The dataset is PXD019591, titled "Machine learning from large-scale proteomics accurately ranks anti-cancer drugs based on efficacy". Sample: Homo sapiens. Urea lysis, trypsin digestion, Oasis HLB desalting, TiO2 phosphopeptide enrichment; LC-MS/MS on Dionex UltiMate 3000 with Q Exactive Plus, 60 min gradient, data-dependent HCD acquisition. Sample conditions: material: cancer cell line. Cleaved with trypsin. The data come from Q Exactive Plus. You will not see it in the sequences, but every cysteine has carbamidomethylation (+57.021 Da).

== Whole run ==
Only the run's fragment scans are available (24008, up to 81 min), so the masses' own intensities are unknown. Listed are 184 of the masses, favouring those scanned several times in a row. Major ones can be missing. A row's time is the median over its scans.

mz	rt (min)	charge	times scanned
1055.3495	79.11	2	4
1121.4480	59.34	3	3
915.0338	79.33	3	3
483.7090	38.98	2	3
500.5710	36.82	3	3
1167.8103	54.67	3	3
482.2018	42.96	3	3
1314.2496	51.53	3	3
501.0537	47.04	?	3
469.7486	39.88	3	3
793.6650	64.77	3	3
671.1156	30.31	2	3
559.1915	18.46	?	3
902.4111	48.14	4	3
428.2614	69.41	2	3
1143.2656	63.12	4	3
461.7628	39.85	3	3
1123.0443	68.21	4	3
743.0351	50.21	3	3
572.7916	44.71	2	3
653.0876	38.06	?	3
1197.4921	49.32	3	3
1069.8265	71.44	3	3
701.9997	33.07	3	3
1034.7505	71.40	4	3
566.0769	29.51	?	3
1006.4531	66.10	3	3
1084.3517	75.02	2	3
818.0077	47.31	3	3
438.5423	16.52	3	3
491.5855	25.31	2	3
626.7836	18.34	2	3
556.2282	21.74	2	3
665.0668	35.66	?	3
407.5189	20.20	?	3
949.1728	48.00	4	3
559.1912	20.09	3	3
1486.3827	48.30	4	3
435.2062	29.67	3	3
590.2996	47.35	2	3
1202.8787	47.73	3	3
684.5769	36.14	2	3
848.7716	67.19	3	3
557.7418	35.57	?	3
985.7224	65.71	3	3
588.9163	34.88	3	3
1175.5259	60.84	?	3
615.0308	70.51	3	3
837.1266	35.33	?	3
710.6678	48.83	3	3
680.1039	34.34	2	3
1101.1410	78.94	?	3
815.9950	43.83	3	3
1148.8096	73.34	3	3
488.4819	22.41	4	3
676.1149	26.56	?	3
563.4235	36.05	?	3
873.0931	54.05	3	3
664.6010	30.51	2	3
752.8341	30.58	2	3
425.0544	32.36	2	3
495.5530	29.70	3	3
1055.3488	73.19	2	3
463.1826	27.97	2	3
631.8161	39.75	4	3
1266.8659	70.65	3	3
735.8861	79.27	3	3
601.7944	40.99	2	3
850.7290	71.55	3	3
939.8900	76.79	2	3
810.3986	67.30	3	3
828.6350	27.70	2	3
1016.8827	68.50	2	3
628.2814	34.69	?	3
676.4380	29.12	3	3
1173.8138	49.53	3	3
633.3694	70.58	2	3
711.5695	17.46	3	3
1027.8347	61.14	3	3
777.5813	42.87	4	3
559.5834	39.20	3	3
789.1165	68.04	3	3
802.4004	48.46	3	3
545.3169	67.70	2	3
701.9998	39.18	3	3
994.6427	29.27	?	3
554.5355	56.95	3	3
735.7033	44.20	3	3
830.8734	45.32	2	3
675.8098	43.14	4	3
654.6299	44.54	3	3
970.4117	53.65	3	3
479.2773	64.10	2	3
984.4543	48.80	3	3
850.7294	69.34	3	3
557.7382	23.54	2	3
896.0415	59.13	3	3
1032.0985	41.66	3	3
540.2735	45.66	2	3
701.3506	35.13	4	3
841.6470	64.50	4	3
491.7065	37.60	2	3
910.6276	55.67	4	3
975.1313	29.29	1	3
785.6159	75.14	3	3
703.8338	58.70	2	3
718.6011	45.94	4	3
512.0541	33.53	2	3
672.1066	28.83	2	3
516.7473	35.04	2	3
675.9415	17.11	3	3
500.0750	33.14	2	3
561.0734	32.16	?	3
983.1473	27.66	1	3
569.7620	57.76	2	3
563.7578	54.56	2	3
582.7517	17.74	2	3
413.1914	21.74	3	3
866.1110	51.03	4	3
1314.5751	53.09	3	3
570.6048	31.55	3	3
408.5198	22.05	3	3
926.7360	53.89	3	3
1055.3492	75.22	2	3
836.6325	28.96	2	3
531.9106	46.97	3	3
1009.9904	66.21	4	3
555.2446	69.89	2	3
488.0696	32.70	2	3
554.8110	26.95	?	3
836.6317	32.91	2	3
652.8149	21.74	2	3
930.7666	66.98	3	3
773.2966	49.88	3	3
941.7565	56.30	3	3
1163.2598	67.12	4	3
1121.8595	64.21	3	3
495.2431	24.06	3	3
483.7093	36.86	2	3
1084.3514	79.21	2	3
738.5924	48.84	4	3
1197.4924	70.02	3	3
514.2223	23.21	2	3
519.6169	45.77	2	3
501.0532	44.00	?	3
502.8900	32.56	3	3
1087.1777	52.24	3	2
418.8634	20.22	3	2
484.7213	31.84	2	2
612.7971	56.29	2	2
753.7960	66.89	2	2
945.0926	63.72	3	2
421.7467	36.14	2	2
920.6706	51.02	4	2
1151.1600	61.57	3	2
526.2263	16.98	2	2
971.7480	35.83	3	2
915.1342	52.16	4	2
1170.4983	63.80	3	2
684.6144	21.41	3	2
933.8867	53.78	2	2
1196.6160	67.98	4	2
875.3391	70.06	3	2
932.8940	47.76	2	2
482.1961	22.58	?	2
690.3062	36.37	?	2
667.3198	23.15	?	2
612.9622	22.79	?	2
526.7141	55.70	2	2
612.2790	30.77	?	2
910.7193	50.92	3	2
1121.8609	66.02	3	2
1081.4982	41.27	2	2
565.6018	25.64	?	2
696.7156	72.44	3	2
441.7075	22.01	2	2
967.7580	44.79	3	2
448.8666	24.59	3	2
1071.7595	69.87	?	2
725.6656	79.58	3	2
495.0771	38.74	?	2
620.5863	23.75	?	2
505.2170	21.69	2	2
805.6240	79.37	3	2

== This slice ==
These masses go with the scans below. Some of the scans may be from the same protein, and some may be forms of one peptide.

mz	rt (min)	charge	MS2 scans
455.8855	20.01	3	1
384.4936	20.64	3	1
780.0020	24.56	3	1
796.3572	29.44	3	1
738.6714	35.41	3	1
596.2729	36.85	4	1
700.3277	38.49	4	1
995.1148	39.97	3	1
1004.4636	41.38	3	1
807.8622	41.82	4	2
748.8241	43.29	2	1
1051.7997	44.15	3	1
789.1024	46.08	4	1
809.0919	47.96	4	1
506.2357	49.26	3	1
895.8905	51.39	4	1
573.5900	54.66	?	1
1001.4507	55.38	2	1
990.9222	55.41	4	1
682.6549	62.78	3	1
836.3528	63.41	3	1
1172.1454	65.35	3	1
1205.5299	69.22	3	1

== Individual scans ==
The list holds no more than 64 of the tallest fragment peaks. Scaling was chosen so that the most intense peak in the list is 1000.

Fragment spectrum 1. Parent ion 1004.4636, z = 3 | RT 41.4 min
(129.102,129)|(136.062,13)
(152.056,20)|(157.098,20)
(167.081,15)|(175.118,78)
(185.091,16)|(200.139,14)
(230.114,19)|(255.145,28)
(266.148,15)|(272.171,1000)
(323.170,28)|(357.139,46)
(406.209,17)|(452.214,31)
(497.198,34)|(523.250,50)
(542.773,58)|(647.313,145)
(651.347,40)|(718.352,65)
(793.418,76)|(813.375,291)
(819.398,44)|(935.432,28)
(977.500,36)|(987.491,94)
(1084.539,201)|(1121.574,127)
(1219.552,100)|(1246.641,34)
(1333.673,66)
Assignments: 175.118 = y1, 272.171 = y2, 647.313 = y5, 718.352 = y6, 819.398 = y7, 987.491 = y9, 1084.539 = y10, 542.773 = y10++, 793.418 = b9, 977.500 = b11, 1246.641 = b14, 1333.673 = b15, 255.145 = y2-NH3, 157.098 = PS-CO internal, 167.081 = PS-H2O internal, 185.091 = PS internal, 200.139 = AK internal, 266.148 = PPA internal, 323.170 = PGPA internal, 357.139 = PSGD internal, 452.214 = PGPAE internal, 523.250 = PGPAEA internal
Suggested sequence: AAKPGPAEAPSPTASPSGDAS(+79.97)PPATAPYDPR
Certainty: favoured, 75%
Other contenders: AAKPGPAEAPSPTASPS(+79.97)GDASPPATAPYDPR (outside chance, 10%)

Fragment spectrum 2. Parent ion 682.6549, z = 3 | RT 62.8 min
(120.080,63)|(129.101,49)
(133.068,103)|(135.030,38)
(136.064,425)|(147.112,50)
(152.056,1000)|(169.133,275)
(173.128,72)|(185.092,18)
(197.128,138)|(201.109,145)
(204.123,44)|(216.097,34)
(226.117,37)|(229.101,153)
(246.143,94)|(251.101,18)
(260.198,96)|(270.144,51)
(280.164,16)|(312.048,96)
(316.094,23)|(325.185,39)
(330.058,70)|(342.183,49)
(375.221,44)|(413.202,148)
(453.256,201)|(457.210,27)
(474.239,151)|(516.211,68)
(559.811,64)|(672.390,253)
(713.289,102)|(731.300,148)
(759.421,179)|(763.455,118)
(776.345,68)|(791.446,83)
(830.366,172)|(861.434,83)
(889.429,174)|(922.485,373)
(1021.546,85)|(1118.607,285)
Assignments: 147.112 = y1, 260.198 = y2, 375.221 = y3, 672.390 = y6, 759.421 = y7, 922.485 = y8, 1021.546 = y9, 1118.607 = y10, 559.811 = y10++, 129.101 = y1-H2O, 270.144 = b3-H3PO4, 516.211 = b5-H3PO4, 731.300 = b7-H3PO4, 830.366 = b8-H3PO4, 325.185 = QVP internal, 413.202 = PSID internal
Suggested sequence: S(+79.97)LSMDSQVPVYSPSIDLK
Certainty: uncertain, 60%
Other contenders: SLS(+79.97)MDSQVPVYSPSIDLK (outside chance, 30%); SLSMDS(+79.97)QVPVYSPSIDLK (outside chance, 10%)

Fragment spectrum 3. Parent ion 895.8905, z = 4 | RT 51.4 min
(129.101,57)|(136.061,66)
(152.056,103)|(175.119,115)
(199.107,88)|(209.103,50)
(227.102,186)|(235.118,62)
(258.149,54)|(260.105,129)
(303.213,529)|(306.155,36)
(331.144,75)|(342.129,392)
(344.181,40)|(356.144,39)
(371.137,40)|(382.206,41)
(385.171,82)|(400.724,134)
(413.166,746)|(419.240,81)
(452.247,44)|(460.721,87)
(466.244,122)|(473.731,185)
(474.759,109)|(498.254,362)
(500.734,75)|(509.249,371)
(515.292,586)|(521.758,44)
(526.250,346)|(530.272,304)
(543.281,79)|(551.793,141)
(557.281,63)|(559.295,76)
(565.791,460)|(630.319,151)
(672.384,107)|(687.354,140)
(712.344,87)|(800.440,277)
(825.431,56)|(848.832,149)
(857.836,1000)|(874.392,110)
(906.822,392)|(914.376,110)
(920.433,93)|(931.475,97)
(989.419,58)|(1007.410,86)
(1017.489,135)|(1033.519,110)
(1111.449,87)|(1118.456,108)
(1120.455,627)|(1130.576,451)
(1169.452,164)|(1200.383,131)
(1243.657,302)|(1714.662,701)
Assignments: 175.119 = y1, 303.213 = y2, 515.292 = y4, 258.149 = y4++, 630.319 = y5, 874.392 = y7, 989.419 = y8, 1118.456 = y9, 906.822 = y15++, 1169.452 = y20++, 419.240 = b4, 672.384 = b7, 800.440 = b8, 400.724 = b8++, 931.475 = b9, 466.244 = b9++, 530.272 = b10++, 1130.576 = b11, 565.791 = b11++, 1243.657 = b12, 1714.662 = y15-H3PO4, 857.836 = y15-H3PO4++, 914.376 = y16-H3PO4++, 1007.410 = y18-H3PO4++, 1120.455 = y20-H3PO4++, 521.758 = b10-NH3++, 557.281 = b11-NH3++, 199.107 = PE-CO internal, 209.103 = HA internal, 227.102 = PE internal, 235.118 = PH internal, 260.105 = QM internal, 306.155 = PHA internal, 331.144 = MQA internal, 342.129 = PED internal, 356.144 = PEE internal, 382.206 = PGVQ internal, 413.166 = PEDA internal, 526.250 = PEDAI internal, 559.295 = PHAPGV internal
Suggested sequence: LPHAPGVQMQAIPEDAIPEES(+79.97)GDEDEDDPDKR
Certainty: secure, 99%

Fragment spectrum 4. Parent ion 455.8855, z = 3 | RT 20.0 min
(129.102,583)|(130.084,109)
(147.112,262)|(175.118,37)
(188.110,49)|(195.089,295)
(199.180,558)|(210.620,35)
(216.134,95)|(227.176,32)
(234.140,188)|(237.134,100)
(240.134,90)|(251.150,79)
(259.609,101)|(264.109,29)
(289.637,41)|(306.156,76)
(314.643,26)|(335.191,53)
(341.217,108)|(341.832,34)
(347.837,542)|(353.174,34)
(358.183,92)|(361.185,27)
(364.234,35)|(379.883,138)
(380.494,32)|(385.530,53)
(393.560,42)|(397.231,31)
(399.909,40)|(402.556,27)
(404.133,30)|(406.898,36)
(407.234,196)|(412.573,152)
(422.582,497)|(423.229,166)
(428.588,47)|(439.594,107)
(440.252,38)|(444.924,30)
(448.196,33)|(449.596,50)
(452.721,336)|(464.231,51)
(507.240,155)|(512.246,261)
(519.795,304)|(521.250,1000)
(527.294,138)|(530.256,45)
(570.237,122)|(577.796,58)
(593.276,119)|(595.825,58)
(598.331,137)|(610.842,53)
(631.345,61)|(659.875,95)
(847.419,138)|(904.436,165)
Assignments: 147.112 = y1, 234.140 = y2, 335.191 = y3, 464.231 = y4, 593.276 = y5, 361.185 = y6++, 570.237 = y10++, 380.494 = y10+++, 227.176 = b2, 364.234 = b3, 129.102 = y1-H2O, 130.084 = y1-NH3, 216.134 = y2-H2O, 847.419 = y8-H3PO4, 904.436 = y9-H3PO4, 452.721 = y9-H3PO4++, 521.250 = y10-H3PO4++, 577.796 = y11-H3PO4++, 199.180 = a2, 423.229 = prec-H3PO4+++, 195.089 = HG internal, 251.150 = IH internal
Suggested sequence: LIHGS(+79.97)GKEETSK
Certainty: secure, 99%

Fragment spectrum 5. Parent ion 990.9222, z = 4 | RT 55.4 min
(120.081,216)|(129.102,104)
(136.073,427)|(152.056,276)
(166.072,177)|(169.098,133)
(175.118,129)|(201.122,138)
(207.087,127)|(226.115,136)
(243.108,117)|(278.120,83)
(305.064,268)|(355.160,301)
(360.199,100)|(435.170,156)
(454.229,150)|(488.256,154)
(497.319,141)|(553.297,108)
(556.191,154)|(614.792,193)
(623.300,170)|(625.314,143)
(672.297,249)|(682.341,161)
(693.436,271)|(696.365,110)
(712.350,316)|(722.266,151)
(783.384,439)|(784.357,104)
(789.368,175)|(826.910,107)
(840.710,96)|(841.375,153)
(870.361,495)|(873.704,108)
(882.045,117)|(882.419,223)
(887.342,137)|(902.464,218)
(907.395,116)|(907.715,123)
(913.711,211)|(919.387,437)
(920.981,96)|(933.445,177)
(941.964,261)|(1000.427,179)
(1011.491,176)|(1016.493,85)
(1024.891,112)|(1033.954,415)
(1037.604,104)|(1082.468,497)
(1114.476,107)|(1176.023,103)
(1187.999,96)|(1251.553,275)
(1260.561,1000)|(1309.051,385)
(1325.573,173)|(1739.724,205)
Assignments: 175.118 = y1, 360.199 = y3, 488.256 = y4, 625.314 = y5, 712.350 = y6, 783.384 = y7, 1011.491 = y9, 305.064 = b2, 556.191 = b5, 887.342 = b8, 1000.427 = b9, 1114.476 = b10, 672.297 = b12++, 1739.724 = y16-H3PO4, 870.361 = y16-H3PO4++, 1024.891 = y18-NH3++, 1033.954 = y19-H3PO4++, 1187.999 = y21-H2O++, 1260.561 = y24-H3PO4++, 207.087 = b2-H3PO4, 722.266 = b7-H2O, 789.368 = b8-H3PO4, 435.170 = b8-H2O++, 1016.493 = b10-H3PO4, 1325.573 = b12-H2O, 623.300 = b12-H3PO4++, 169.098 = PA internal, 243.108 = NQ internal, 355.160 = PAGE internal, 454.229 = PAGEV internal, 553.297 = PAGEVV internal, 120.081 = F immonium
Suggested sequence: HS(+79.97)PPGPSFLNQTPAGEVVEVGDS(+79.97)DDEQEVASHQANR
Certainty: probable, 90%

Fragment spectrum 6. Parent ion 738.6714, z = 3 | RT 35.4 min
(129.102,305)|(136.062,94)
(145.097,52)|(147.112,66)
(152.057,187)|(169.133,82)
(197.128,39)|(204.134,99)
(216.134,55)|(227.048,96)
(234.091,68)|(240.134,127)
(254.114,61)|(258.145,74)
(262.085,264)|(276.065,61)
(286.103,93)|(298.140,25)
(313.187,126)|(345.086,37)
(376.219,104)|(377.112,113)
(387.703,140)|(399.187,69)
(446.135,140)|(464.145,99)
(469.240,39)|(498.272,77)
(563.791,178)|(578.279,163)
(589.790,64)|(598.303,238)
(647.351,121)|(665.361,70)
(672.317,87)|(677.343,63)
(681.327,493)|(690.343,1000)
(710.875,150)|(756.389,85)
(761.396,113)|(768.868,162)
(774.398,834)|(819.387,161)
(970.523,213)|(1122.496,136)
Assignments: 147.112 = y1, 376.219 = y3, 578.279 = y5, 677.343 = y6, 774.398 = y7, 387.703 = y7++, 970.523 = y9, 768.868 = y14++, 819.387 = y15++, 262.085 = b2, 377.112 = b3, 464.145 = b4, 129.102 = y1-H2O, 258.145 = y2-NH3, 756.389 = y7-H2O, 563.791 = y11-H3PO4++, 446.135 = b4-H2O, 234.091 = a2, 169.133 = PV-CO internal, 197.128 = PV internal, 216.134 = SK internal, 276.065 = CD internal, 313.187 = PSK internal, 399.187 = PVSD internal
Suggested sequence: TCDSITPSKSS(+79.97)PVPVSDTQK
Certainty: favoured, 80%
Other contenders: TCDSITPSKS(+79.97)SPVPVSDTQK (outside chance, 10%)

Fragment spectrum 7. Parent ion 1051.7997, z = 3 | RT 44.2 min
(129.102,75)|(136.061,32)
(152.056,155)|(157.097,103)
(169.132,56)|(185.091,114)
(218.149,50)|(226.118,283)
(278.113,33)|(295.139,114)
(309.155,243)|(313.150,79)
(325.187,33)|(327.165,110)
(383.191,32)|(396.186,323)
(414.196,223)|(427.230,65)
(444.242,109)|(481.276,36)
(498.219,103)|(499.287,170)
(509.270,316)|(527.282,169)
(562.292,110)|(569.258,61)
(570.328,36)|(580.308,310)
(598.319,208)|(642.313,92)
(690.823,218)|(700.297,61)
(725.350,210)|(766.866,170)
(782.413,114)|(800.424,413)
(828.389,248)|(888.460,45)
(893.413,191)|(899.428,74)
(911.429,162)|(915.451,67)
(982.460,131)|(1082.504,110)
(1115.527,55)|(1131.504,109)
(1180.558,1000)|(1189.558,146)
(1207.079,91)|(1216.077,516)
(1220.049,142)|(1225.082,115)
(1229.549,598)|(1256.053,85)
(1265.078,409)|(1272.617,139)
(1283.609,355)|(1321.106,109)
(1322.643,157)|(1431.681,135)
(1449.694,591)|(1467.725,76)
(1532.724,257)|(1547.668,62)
Assignments: 218.149 = y2, 444.242 = y4, 800.424 = y7, 915.451 = y8, 1115.527 = y10, 1283.609 = y12, 642.313 = y12++, 1547.668 = y14, 185.091 = b2, 313.150 = b3, 414.196 = b4, 527.282 = b5, 598.319 = b6, 129.102 = y1-H2O, 782.413 = y7-H2O, 1449.694 = y14-H3PO4, 725.350 = y14-H3PO4++, 1229.549 = y23-H3PO4++, 295.139 = b3-H2O, 396.186 = b4-H2O, 509.270 = b5-H2O, 580.308 = b6-H2O, 157.097 = a2, 499.287 = a5, 226.118 = PQ internal, 309.155 = PQT-H2O internal, 325.187 = APVG internal, 327.165 = PQT internal, 383.191 = PVGE internal, 498.219 = PVGED internal, 569.258 = PVGEDA internal
Suggested sequence: SPQTLAPVGEDAMKT(+79.97)PS(+79.97)PAAEDAREPEAK
Certainty: probable, 90%

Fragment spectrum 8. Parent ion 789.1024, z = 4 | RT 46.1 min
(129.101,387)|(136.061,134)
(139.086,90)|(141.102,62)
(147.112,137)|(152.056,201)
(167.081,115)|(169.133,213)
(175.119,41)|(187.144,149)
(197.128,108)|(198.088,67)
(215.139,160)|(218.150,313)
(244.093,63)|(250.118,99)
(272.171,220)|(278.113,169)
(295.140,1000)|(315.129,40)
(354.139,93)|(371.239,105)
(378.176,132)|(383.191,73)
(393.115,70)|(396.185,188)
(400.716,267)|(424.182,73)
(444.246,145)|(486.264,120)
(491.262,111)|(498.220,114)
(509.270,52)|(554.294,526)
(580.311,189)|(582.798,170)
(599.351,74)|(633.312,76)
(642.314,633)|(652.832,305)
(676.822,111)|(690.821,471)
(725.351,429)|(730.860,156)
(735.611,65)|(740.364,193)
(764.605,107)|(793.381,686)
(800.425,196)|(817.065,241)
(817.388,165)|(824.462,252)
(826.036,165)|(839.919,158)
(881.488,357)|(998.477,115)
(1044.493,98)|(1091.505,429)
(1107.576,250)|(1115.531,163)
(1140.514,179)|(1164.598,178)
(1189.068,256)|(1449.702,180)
Same neutral mass as scan 7, in a different charge state, but 2 min later. A modification may sit on another residue here, which would move the fragments between the two sites. The peaks in common include scan 7's y2, y4, y7, y10 and y12++.
Assignments: 147.112 = y1, 218.150 = y2, 444.246 = y4, 800.425 = y7, 400.716 = y7++, 1044.493 = y9, 1115.531 = y10, 642.314 = y12++, 826.036 = y23+++, 393.115 = b3, 129.101 = y1-H2O, 633.312 = y12-H2O++, 676.822 = y13-H3PO4++, 1449.702 = y14-H3PO4, 725.351 = y14-H3PO4++, 839.919 = y16-H3PO4++, 998.477 = y19-H3PO4++, 1091.505 = y21-H3PO4++, 167.081 = b2-H3PO4, 295.140 = b3-H3PO4, 396.185 = b4-H3PO4, 509.270 = b5-H3PO4, 580.311 = b6-H3PO4, 764.605 = prec-H3PO4++++, 169.133 = PV-CO internal, 187.144 = TL-CO internal, 197.128 = PV internal, 215.139 = TL internal, 383.191 = PVGE internal, 498.220 = PVGED internal
Suggested sequence: S(+79.97)PQTLAPVGEDAMKTPS(+79.97)PAAEDAREPEAK
Certainty: secure, 99%

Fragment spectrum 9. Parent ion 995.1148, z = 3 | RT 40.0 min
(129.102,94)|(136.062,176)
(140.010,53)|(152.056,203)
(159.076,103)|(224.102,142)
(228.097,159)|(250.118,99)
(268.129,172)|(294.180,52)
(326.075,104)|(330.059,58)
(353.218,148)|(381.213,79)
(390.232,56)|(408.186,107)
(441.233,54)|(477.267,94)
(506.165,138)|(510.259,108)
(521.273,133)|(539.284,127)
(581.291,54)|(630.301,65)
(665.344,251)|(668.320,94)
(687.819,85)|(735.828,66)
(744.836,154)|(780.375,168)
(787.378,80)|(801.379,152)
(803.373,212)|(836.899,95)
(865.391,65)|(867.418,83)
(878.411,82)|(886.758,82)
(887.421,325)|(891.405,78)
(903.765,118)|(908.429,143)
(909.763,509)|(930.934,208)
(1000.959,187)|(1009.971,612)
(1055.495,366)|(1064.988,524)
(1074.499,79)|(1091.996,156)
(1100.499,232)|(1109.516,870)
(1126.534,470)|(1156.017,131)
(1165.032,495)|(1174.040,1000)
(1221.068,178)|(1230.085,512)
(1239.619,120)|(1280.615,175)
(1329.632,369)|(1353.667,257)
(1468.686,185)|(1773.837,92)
Assignments: 390.232 = y3, 477.267 = y4, 665.344 = y6, 780.375 = y7, 908.429 = y8, 1055.495 = y9, 1126.534 = y10, 1239.619 = y11, 1353.667 = y12, 1468.686 = y13, 803.373 = y14++, 1773.837 = y16, 887.421 = y16++, 930.934 = y17++, 1009.971 = y19++, 1109.516 = y21++, 1174.040 = y22++, 1329.632 = y25++, 886.758 = y25+++, 159.076 = b2, 326.075 = b3, 129.102 = y1-H2O, 891.405 = y8-NH3, 878.411 = y16-H2O++, 1000.959 = y19-H2O++, 1064.988 = y20-H2O++, 1165.032 = y22-H2O++, 228.097 = b3-H3PO4, 506.165 = b5-H2O, 539.284 = b6-H3PO4, 668.320 = b7-H3PO4, 867.418 = b9-H3PO4, 1280.615 = b14-H3PO4, 441.233 = PTIE internal
Suggested sequence: SAS(+79.97)PTIEAQGTSPAHDNIAFQDSTSKDK
Certainty: probable, 95%

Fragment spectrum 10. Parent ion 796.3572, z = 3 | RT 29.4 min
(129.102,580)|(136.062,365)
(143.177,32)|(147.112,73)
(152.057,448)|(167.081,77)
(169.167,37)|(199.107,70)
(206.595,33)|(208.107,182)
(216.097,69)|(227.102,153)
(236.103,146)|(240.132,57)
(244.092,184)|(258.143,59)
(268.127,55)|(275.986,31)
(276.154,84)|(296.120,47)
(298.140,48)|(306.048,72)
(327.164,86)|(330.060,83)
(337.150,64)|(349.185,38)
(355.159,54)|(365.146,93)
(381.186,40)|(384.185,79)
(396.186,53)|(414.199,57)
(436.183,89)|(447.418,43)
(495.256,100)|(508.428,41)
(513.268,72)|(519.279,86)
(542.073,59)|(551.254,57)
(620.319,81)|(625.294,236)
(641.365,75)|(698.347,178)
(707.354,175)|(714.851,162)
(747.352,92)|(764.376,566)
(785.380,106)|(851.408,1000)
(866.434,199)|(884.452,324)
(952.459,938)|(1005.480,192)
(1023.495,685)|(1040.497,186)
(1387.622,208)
Assignments: 147.112 = y1, 276.154 = y2, 519.279 = y5, 620.319 = y6, 707.354 = y7, 764.376 = y8, 851.408 = y9, 952.459 = y10, 1023.495 = y11, 625.294 = y13++, 244.092 = b2, 698.347 = b6, 785.380 = b7, 884.452 = b8, 129.102 = y1-H2O, 258.143 = y2-H2O, 747.352 = y8-NH3, 1005.480 = y11-H2O, 355.159 = b3-NH3, 384.185 = b7-H2O++, 866.434 = b8-H2O, 1040.497 = b10-H3PO4, 216.097 = a2, 199.107 = PT internal, 227.102 = PE internal, 298.140 = PEA internal, 327.164 = PTQ internal, 414.199 = PTQS internal, 513.268 = PTQSV internal
Suggested sequence: NEKPTQSVSS(+79.97)PEATSGSTGSVEK
Certainty: favoured, 70%
Other contenders: NEKPTQSVS(+79.97)SPEATSGSTGSVEK (outside chance, 30%)

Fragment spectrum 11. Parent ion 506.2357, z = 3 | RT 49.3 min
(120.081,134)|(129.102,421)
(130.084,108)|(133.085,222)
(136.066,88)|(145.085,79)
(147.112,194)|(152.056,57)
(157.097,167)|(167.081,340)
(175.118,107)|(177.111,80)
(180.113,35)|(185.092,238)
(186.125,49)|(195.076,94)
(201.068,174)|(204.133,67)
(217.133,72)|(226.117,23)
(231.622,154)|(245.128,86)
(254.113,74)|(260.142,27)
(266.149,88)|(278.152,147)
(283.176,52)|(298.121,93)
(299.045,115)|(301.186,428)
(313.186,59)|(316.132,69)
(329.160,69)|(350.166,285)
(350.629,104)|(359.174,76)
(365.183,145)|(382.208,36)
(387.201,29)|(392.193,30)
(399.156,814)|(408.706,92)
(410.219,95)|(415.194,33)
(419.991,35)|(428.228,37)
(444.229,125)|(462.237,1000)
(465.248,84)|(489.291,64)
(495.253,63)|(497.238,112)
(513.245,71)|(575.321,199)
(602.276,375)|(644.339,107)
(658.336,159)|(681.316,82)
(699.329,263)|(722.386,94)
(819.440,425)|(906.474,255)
Assignments: 147.112 = y1, 278.152 = y2, 365.183 = y3, 462.237 = y4, 231.622 = y4++, 575.321 = y5, 722.386 = y6, 819.440 = y7, 906.474 = y8, 299.045 = b2, 129.102 = y1-H2O, 130.084 = y1-NH3, 260.142 = y2-H2O, 444.229 = y4-H2O, 644.339 = y12-H3PO4++, 201.068 = b2-H3PO4, 298.121 = b3-H3PO4, 513.245 = b5-H3PO4, 313.186 = PSK internal, 316.132 = PSM internal, 120.081 = F immonium
Suggested sequence: MS(+79.97)PSKSPFLPSMK
Certainty: secure, 98%

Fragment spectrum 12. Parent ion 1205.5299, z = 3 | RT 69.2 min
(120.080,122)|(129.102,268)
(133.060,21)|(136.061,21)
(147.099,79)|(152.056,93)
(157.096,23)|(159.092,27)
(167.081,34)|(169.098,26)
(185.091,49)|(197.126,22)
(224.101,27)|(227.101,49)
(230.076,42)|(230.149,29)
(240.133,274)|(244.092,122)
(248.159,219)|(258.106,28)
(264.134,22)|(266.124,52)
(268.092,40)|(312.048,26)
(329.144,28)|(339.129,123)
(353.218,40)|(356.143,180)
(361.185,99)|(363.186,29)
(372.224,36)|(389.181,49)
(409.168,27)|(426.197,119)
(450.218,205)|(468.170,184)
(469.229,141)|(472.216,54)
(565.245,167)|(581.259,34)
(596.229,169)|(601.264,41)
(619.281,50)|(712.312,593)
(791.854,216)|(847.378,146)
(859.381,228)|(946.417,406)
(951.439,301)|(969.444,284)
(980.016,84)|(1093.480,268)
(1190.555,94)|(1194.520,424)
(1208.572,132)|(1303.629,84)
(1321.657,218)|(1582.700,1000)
Assignments: 248.159 = y2, 363.186 = y3, 450.218 = y4, 565.245 = y5, 712.312 = y6, 859.381 = y7, 946.417 = y8, 1093.480 = y9, 1194.520 = y10, 1582.700 = y14, 791.854 = y14++, 969.444 = b8, 1208.572 = b11, 1321.657 = b12, 129.102 = y1-H2O, 847.378 = y15-NH3++, 240.133 = b2-H2O, 169.098 = b3-H2O++, 951.439 = b8-H2O, 1190.555 = b11-H2O, 230.149 = a2, 157.096 = PS-CO internal, 167.081 = PS-H2O internal, 185.091 = PS internal, 227.101 = PE internal, 244.092 = QD internal, 258.106 = EQ internal, 329.144 = AEQ internal, 353.218 = PAAL internal, 356.143 = PEE internal, 389.181 = PSGF internal, 426.197 = AEQP internal, 469.229 = PEEI internal, 120.080 = F immonium
Suggested sequence: EKPEEIQDPAALTS(+79.97)DAEQPSGFTFSFFDSDTK
Certainty: favoured, 70%
Other contenders: EKPEEIQDPAALT(+79.97)SDAEQPSGFTFSFFDSDTK (outside chance, 20%)

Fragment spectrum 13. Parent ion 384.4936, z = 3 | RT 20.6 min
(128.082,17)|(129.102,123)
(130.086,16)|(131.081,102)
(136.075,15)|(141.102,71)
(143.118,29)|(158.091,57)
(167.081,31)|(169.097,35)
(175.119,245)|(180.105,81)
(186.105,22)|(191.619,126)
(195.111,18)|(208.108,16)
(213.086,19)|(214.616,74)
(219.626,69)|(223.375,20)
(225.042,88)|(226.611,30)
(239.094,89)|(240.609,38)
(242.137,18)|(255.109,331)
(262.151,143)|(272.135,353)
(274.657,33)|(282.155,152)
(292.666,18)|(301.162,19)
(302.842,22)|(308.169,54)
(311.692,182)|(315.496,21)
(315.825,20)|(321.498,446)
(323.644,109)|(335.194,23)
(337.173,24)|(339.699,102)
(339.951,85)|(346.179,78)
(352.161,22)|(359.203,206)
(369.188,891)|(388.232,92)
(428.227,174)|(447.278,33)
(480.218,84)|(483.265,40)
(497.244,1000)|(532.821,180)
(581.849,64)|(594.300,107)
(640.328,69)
Assignments: 175.119 = y1, 262.151 = y2, 359.203 = y3, 180.105 = y3++, 272.135 = b2, 369.188 = b3, 158.091 = y1-NH3, 428.227 = y4-H3PO4, 214.616 = y4-H3PO4++, 255.109 = b2-NH3, 352.161 = b3-NH3
Suggested sequence: DRPPCS(+79.97)PSR
Certainty: secure, 99%

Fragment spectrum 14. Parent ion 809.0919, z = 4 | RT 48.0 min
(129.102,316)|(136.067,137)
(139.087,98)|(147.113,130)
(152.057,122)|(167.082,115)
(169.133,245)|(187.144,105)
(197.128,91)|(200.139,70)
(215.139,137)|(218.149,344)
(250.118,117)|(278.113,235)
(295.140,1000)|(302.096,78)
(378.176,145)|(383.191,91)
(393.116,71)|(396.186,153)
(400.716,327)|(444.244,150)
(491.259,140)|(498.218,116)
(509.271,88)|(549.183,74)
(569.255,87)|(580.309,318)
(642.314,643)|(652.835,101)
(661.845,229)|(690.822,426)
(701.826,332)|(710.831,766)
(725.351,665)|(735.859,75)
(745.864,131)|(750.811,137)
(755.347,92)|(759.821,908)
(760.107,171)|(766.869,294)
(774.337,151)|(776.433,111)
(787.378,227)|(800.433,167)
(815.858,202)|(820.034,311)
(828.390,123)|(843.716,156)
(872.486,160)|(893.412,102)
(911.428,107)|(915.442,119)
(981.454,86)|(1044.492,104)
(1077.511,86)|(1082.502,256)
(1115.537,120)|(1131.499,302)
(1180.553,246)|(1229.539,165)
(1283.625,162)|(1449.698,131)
Compared with scan 8, the neutral mass is about 79.96 Da heavier. Shared peaks include that scan's b3, y1, y2, y4, y7++, y9, y10 and y12++.
Assignments: 147.113 = y1, 218.149 = y2, 444.244 = y4, 400.716 = y7++, 1044.492 = y9, 1115.537 = y10, 1283.625 = y12, 642.314 = y12++, 774.337 = y14++, 393.116 = b3, 129.102 = y1-H2O, 200.139 = y2-H2O, 1449.698 = y14-H3PO4, 725.351 = y14-H3PO4++, 815.858 = y15-H3PO4++, 1131.499 = y21-H3PO4++, 1229.539 = y23-H3PO4++, 167.082 = b2-H3PO4, 295.140 = b3-H3PO4, 396.186 = b4-H3PO4, 509.271 = b5-H3PO4, 580.309 = b6-H3PO4, 776.433 = b8-H3PO4, 1077.511 = b11-H3PO4, 169.133 = PV-CO internal, 187.144 = TL-CO internal, 197.128 = PV internal, 215.139 = TL internal, 302.096 = GED internal, 383.191 = PVGE internal, 498.218 = PVGED internal, 569.255 = PVGEDA internal
Suggested sequence: S(+79.97)PQTLAPVGEDAMKT(+79.97)PS(+79.97)PAAEDAREPEAK
Certainty: secure, 99%

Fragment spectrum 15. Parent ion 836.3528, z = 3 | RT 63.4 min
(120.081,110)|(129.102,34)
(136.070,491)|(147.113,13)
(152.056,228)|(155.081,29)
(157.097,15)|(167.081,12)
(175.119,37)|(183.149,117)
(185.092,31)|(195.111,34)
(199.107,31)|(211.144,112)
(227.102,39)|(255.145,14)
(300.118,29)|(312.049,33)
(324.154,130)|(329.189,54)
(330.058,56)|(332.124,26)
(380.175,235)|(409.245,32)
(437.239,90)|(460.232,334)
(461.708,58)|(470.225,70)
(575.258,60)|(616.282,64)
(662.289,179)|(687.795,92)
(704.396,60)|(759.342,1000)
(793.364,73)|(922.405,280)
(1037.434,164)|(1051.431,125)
Assignments: 175.119 = y1, 329.189 = y3, 460.232 = y4, 575.258 = y5, 662.289 = y6, 759.342 = y7, 380.175 = y7++, 922.405 = y8, 461.708 = y8++, 1037.434 = y9, 211.144 = b2, 437.239 = b4, 704.396 = b7, 255.145 = y2-NH3, 1051.431 = y19-H3PO4++, 183.149 = a2, 409.245 = a4, 155.081 = PG internal, 157.097 = PS-CO internal, 167.081 = PS-H2O internal, 185.092 = PS internal, 195.111 = PP internal, 199.107 = PE-CO internal, 227.102 = PE internal, 300.118 = PSD internal, 324.154 = PPE internal, 470.225 = PGLSD internal, 120.081 = F immonium
Suggested sequence: LPPEPGLSDS(+79.97)YSFDYPSDMGPR
Certainty: outside chance, 35%
Other contenders: LPPEPGLSDSYS(+79.97)FDYPSDMGPR (outside chance, 30%); LPPEPGLS(+79.97)DSYSFDYPSDMGPR (outside chance, 20%); LPPEPGLSDSY(+79.97)SFDYPSDMGPR (outside chance, 10%)

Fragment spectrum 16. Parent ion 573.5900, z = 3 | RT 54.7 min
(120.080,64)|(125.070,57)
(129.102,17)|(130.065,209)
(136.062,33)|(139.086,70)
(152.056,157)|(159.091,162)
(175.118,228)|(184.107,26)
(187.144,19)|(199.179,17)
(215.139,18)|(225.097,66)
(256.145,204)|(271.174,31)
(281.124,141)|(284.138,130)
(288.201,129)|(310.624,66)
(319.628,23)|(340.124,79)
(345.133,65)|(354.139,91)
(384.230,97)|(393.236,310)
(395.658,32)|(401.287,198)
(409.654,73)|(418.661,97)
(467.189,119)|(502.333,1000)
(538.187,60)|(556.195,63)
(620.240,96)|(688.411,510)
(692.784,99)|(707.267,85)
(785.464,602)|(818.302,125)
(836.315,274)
Assignments: 175.118 = y1, 288.201 = y2, 401.287 = y3, 502.333 = y4, 688.411 = y5, 785.464 = y6, 393.236 = y6++, 271.174 = y2-NH3, 384.230 = y6-H2O++, 281.124 = b3-H3PO4, 620.240 = b6-H3PO4, 310.624 = b6-H3PO4++, 707.267 = b7-H3PO4, 354.139 = b7-H3PO4++, 836.315 = b8-H3PO4, 418.661 = b8-H3PO4++, 467.189 = b9-H3PO4++, 187.144 = TL-CO internal, 215.139 = TL internal, 225.097 = SH internal, 256.145 = PW-CO internal, 284.138 = PW internal, 340.124 = SHD internal, 159.091 = W immonium
Suggested sequence: S(+79.97)PNSHDSEPWTLLR
Certainty: probable, 95%

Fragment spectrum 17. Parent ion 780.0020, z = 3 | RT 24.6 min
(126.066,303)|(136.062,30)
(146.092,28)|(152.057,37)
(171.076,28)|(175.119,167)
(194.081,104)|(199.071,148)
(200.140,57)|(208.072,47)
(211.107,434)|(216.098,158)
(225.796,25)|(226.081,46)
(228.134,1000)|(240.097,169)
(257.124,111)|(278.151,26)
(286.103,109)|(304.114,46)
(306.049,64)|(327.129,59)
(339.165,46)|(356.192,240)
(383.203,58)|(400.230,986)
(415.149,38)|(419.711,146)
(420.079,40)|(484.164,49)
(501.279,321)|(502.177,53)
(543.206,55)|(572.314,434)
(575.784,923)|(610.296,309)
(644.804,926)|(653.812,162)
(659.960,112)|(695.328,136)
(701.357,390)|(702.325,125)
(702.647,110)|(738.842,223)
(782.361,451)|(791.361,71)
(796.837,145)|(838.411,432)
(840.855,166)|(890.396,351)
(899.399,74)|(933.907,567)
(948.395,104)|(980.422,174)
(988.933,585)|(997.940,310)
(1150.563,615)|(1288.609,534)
Assignments: 175.119 = y1, 400.230 = y4, 501.279 = y5, 572.314 = y6, 701.357 = y7, 838.411 = y8, 419.711 = y8++, 1150.563 = y11, 575.784 = y11++, 796.837 = y15++, 948.395 = y18++, 228.134 = b2, 356.192 = b3, 383.203 = y4-NH3, 278.151 = y6-NH3++, 610.296 = y12-H3PO4++, 653.812 = y13-H3PO4++, 791.361 = y16-H3PO4++, 899.399 = y18-H3PO4++, 211.107 = b2-NH3, 339.165 = b3-NH3, 997.940 = b20-H3PO4++, 200.140 = a2, 216.098 = QS internal, 257.124 = QQ internal, 286.103 = SSE-H2O internal, 304.114 = SSE internal
Suggested sequence: VQQSSESSTSS(+79.97)PSQHEATPGAR
Certainty: secure, 98%

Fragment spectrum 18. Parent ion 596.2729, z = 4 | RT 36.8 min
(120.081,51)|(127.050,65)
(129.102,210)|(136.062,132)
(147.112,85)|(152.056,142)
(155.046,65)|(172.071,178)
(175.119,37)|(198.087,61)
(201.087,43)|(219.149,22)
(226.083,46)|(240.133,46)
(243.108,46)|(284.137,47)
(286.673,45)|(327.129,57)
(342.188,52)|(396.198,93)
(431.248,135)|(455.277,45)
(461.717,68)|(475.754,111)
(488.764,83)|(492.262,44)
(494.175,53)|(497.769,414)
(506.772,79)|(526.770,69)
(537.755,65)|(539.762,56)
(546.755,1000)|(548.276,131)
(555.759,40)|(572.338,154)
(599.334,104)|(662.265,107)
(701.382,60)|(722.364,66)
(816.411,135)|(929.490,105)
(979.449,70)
Assignments: 147.112 = y1, 572.338 = y5, 286.673 = y5++, 701.382 = y6, 816.411 = y7, 929.490 = y8, 172.071 = b2, 243.108 = b3, 129.102 = y1-H2O, 342.188 = y6-H2O++, 155.046 = b2-NH3, 226.083 = b3-NH3
Suggested sequence: GNAEGS(+79.97)SDEEGKLVIDEPAKEK
Certainty: uncertain, 45%
Other contenders: GNAEGSS(+79.97)DEEGKLVIDEPAKEK (uncertain, 45%)

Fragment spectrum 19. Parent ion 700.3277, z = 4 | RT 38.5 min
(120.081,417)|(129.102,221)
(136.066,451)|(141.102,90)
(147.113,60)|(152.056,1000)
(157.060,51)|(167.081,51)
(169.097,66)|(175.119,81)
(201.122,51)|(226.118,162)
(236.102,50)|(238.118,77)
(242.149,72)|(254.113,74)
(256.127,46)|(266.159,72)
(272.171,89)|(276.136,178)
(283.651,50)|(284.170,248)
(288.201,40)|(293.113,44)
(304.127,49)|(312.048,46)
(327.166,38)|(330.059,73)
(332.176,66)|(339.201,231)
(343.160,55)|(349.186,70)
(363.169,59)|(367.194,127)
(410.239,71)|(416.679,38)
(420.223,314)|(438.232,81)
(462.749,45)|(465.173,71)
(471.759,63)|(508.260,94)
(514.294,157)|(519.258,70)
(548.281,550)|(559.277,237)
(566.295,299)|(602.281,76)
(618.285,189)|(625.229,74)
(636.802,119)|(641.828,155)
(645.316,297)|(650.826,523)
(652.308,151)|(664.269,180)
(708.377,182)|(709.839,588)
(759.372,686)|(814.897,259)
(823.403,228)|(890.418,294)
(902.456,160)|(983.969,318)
Assignments: 147.113 = y1, 284.170 = y2, 508.260 = y4, 708.377 = y6, 902.456 = y8, 559.277 = y10++, 645.316 = y12++, 709.839 = y13++, 759.372 = y14++, 823.403 = y15++, 983.969 = y18++, 465.173 = b4, 664.269 = b6, 129.102 = y1-H2O, 266.159 = y2-H2O, 636.802 = y12-NH3++, 814.897 = y15-NH3++, 157.060 = b2-H3PO4, 254.113 = b3-H3PO4, 367.194 = b4-H3PO4, 438.232 = b5-H3PO4, 566.295 = b6-H3PO4, 141.102 = PA-CO internal, 169.097 = PA internal, 201.122 = SI internal, 226.118 = QP internal, 238.118 = PAS-H2O internal, 256.127 = PAS internal, 276.136 = FQ internal, 343.160 = PASS internal, 410.239 = PIAQ internal, 618.285 = PASSFQ internal, 120.081 = F immonium
Suggested sequence: SS(+79.97)PIAQPASSFQVETASQGHSISHHK
Certainty: favoured, 80%
Other contenders: S(+79.97)SPIAQPASSFQVETASQGHSISHHK (outside chance, 15%)

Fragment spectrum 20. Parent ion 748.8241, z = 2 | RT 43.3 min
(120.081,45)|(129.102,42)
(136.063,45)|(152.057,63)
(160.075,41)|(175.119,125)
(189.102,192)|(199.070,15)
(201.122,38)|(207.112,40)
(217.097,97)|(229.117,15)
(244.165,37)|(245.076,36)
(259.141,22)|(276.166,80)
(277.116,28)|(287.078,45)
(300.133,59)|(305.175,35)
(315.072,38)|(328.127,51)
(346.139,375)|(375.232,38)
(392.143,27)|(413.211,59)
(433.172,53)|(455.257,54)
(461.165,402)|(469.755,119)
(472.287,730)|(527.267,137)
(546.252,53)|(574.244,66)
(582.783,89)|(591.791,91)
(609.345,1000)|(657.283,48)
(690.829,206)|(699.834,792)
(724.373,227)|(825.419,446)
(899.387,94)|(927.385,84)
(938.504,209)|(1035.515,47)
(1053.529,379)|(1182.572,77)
Assignments: 175.119 = y1, 276.166 = y2, 375.232 = y3, 472.287 = y4, 609.345 = y5, 724.373 = y6, 825.419 = y7, 413.211 = y7++, 938.504 = y8, 469.755 = y8++, 1053.529 = y9, 527.267 = y9++, 1182.572 = y10, 591.791 = y10++, 315.072 = b2, 259.141 = y2-NH3, 455.257 = y4-NH3, 1035.515 = y9-H2O, 582.783 = y10-H2O++, 217.097 = b2-H3PO4, 346.139 = b3-H3PO4, 461.165 = b4-H3PO4, 574.244 = b5-H3PO4, 927.385 = b8-H3PO4, 287.078 = a2, 699.834 = prec-H3PO4++, 201.122 = VT internal, 229.117 = DL internal, 245.076 = ED internal, 277.116 = FE internal, 392.143 = FED internal, 120.081 = F immonium
Suggested sequence: S(+79.97)FEDLTDHPVTR
Certainty: secure, 99%

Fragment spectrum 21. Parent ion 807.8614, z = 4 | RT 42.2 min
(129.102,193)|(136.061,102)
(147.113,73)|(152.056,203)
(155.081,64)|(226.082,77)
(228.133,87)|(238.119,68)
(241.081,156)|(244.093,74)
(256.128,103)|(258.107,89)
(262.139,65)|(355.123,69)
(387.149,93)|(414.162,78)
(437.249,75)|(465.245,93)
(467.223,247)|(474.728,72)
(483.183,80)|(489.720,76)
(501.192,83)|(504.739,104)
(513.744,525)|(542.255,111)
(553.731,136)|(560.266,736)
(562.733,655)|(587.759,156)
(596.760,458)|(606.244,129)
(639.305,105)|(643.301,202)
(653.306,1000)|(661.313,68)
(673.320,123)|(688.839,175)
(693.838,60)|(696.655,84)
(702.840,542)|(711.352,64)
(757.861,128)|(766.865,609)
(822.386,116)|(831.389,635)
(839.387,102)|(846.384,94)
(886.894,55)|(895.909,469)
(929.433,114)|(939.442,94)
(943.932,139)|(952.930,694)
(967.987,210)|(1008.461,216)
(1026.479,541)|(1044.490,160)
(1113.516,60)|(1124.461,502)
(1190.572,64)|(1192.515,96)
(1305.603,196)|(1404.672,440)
Assignments: 147.113 = y1, 262.139 = y2, 560.266 = y5, 1124.461 = y10, 562.733 = y10++, 606.244 = y11++, 465.245 = b4, 839.387 = b8, 1192.515 = b11, 596.760 = b11++, 1305.603 = b12, 653.306 = b12++, 1404.672 = b13, 702.840 = b13++, 766.865 = b14++, 831.389 = b15++, 895.909 = b16++, 952.930 = b17++, 673.320 = b18+++, 129.102 = y1-H2O, 542.255 = y5-H2O, 643.301 = y6-H3PO4, 929.433 = y9-H3PO4, 1026.479 = y10-H3PO4, 513.744 = y10-H3PO4++, 553.731 = y10-H2O++, 1113.516 = y11-H3PO4, 587.759 = b11-H2O++, 693.838 = b13-H2O++, 757.861 = b14-H2O++, 822.386 = b15-H2O++, 943.932 = b17-H2O++, 437.249 = a4, 155.081 = PG internal, 226.082 = EN-H2O internal, 228.133 = VQ internal, 238.119 = PGT-H2O internal, 244.093 = EN internal, 256.128 = PGT internal, 258.107 = QE internal, 387.149 = QEE internal, 414.162 = PSND internal, 467.223 = DLHT internal, 483.183 = EHSE internal, 501.192 = QEEN internal
Suggested sequence: VDLHTSGEHSELVQEENLSPGTQT(+79.97)PSNDK
Certainty: favoured, 65%
Other contenders: VDLHTSGEHSELVQEENLSPGT(+79.97)QTPSNDK (outside chance, 30%)

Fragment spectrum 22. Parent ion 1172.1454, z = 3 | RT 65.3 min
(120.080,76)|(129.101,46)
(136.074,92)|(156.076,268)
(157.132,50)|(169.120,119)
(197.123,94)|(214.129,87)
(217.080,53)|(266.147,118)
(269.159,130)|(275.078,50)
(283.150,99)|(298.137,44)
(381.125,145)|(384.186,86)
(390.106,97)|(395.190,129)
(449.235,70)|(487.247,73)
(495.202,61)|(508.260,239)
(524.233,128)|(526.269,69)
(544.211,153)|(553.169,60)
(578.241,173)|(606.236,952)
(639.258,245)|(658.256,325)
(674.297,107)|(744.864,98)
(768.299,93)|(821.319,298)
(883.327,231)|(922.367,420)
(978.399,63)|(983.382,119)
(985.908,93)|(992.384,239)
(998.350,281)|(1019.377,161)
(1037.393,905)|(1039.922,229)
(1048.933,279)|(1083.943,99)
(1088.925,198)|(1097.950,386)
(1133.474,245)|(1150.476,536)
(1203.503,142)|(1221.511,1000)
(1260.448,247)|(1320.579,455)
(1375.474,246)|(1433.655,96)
Assignments: 156.076 = y1, 269.159 = y2, 384.186 = y3, 544.211 = y4, 658.256 = y5, 821.319 = y6, 922.367 = y7, 1037.393 = y8, 1150.476 = y9, 1221.511 = y10, 1320.579 = y11, 1433.655 = y12, 214.129 = b2, 381.125 = b3, 606.236 = b5, 1019.377 = y8-H2O, 1203.503 = y10-H2O, 283.150 = b3-H3PO4, 508.260 = b5-H3PO4, 992.384 = b18-H3PO4++, 1048.933 = b19-H3PO4++, 578.241 = a5, 217.080 = DT internal, 266.147 = PPA internal, 275.078 = NC internal, 298.137 = PAE internal, 390.106 = NCD internal, 395.190 = PPAE internal, 524.233 = PPAEE internal, 553.169 = YNCD internal, 639.258 = PPAEED internal, 120.080 = F immonium, 136.074 = Y immonium
Suggested sequence: GRS(+79.97)PQPPAEEDEDDFDDTLVAIDTYNCDLH
Certainty: secure, 99%

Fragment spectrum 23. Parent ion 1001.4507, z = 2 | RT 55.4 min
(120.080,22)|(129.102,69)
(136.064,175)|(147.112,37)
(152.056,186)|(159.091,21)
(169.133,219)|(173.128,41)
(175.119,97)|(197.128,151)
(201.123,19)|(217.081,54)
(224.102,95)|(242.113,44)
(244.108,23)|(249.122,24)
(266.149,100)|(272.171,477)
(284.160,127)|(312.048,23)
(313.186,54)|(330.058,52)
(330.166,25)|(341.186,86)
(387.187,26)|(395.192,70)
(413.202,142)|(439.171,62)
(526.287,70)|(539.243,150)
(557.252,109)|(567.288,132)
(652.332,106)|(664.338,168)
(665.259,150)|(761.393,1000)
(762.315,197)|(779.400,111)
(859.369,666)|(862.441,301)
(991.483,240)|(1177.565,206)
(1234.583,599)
Assignments: 175.119 = y1, 272.171 = y2, 439.171 = y3, 665.259 = y5, 762.315 = y6, 859.369 = y7, 242.113 = b3, 341.186 = b4, 557.252 = b6, 567.288 = y5-H3PO4, 664.338 = y6-H3PO4, 761.393 = y7-H3PO4, 862.441 = y8-H3PO4, 991.483 = y9-H3PO4, 1177.565 = y10-H3PO4, 1234.583 = y11-H3PO4, 224.102 = b3-H2O, 539.243 = b6-H2O, 652.332 = b7-H2O, 313.186 = a4, 169.133 = PV-CO internal, 197.128 = PV internal, 217.081 = SE internal, 244.108 = GW internal, 266.149 = SPV-H2O internal, 284.160 = SPV internal, 330.166 = SEI internal, 387.187 = SEIG internal, 413.202 = PVSE internal, 526.287 = PVSEI internal, 159.091 = W immonium
Suggested sequence: GSPVSEIGWETPPPES(+79.97)PR
Certainty: secure, 99%

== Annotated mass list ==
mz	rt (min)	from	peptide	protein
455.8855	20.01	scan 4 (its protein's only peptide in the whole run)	LIHGS(+79.97)GKEETSK	RGS18 (rests on one peptide)
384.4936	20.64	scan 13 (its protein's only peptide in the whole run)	DRPPCS(+79.97)PSR	PTBP3 (rests on one peptide)
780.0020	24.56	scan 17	VQQSSESSTSS(+79.97)PSQHEATPGAR	ZC3H11A (or a close relative)
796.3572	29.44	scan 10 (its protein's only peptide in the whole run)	NEKPTQSVSS(+79.97)PEATSGSTGSVEK (site uncertain)	NSD3 (rests on one peptide)
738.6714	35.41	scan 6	TCDSITPSKSS(+79.97)PVPVSDTQK (site uncertain)	NOL8
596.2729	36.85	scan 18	GNAEGS(+79.97)SDEEGKLVIDEPAKEK (site uncertain)	HDGF
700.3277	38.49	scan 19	SS(+79.97)PIAQPASSFQVETASQGHSISHHK (site uncertain)	XRN1 (or a close relative)
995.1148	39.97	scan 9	SAS(+79.97)PTIEAQGTSPAHDNIAFQDSTSKDK	IRAG2
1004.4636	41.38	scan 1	AAKPGPAEAPSPTASPSGDAS(+79.97)PPATAPYDPR (site uncertain)	ZC3H4
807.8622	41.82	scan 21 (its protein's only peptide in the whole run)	VDLHTSGEHSELVQEENLSPGTQT(+79.97)PSNDK (site uncertain)	ZNF281 (rests on one peptide)
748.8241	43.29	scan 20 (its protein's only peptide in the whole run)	S(+79.97)FEDLTDHPVTR	ADAM17 (rests on one peptide)
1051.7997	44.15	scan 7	SPQTLAPVGEDAMKT(+79.97)PS(+79.97)PAAEDAREPEAK	SYMPK
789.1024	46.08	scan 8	S(+79.97)PQTLAPVGEDAMKTPS(+79.97)PAAEDAREPEAK	SYMPK
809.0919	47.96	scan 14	S(+79.97)PQTLAPVGEDAMKT(+79.97)PS(+79.97)PAAEDAREPEAK	SYMPK
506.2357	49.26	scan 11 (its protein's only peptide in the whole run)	MS(+79.97)PSKSPFLPSMK	ARID1B (rests on one peptide)
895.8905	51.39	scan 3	LPHAPGVQMQAIPEDAIPEES(+79.97)GDEDEDDPDKR	HDAC1
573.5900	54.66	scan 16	S(+79.97)PNSHDSEPWTLLR	CAMSAP1
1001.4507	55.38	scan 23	GSPVSEIGWETPPPES(+79.97)PR	SNTB1
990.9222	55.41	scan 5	HS(+79.97)PPGPSFLNQTPAGEVVEVGDS(+79.97)DDEQEVASHQANR	SLX4
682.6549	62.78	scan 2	S(+79.97)LSMDSQVPVYSPSIDLK (site uncertain)	ZBTB21
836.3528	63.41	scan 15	LPPEPGLSDS(+79.97)YSFDYPSDMGPR (site uncertain)	RAVER1
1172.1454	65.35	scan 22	GRS(+79.97)PQPPAEEDEDDFDDTLVAIDTYNCDLH	HNRNPUL1
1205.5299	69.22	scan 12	EKPEEIQDPAALTS(+79.97)DAEQPSGFTFSFFDSDTK (site uncertain)	NOL8

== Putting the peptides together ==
- Scans 6 and 12: 2 peptides of Nucleolar protein 8 (NOL8, Q76FK4). These scans cover residues 258-277 and 1023-1054 of its 1167 residues.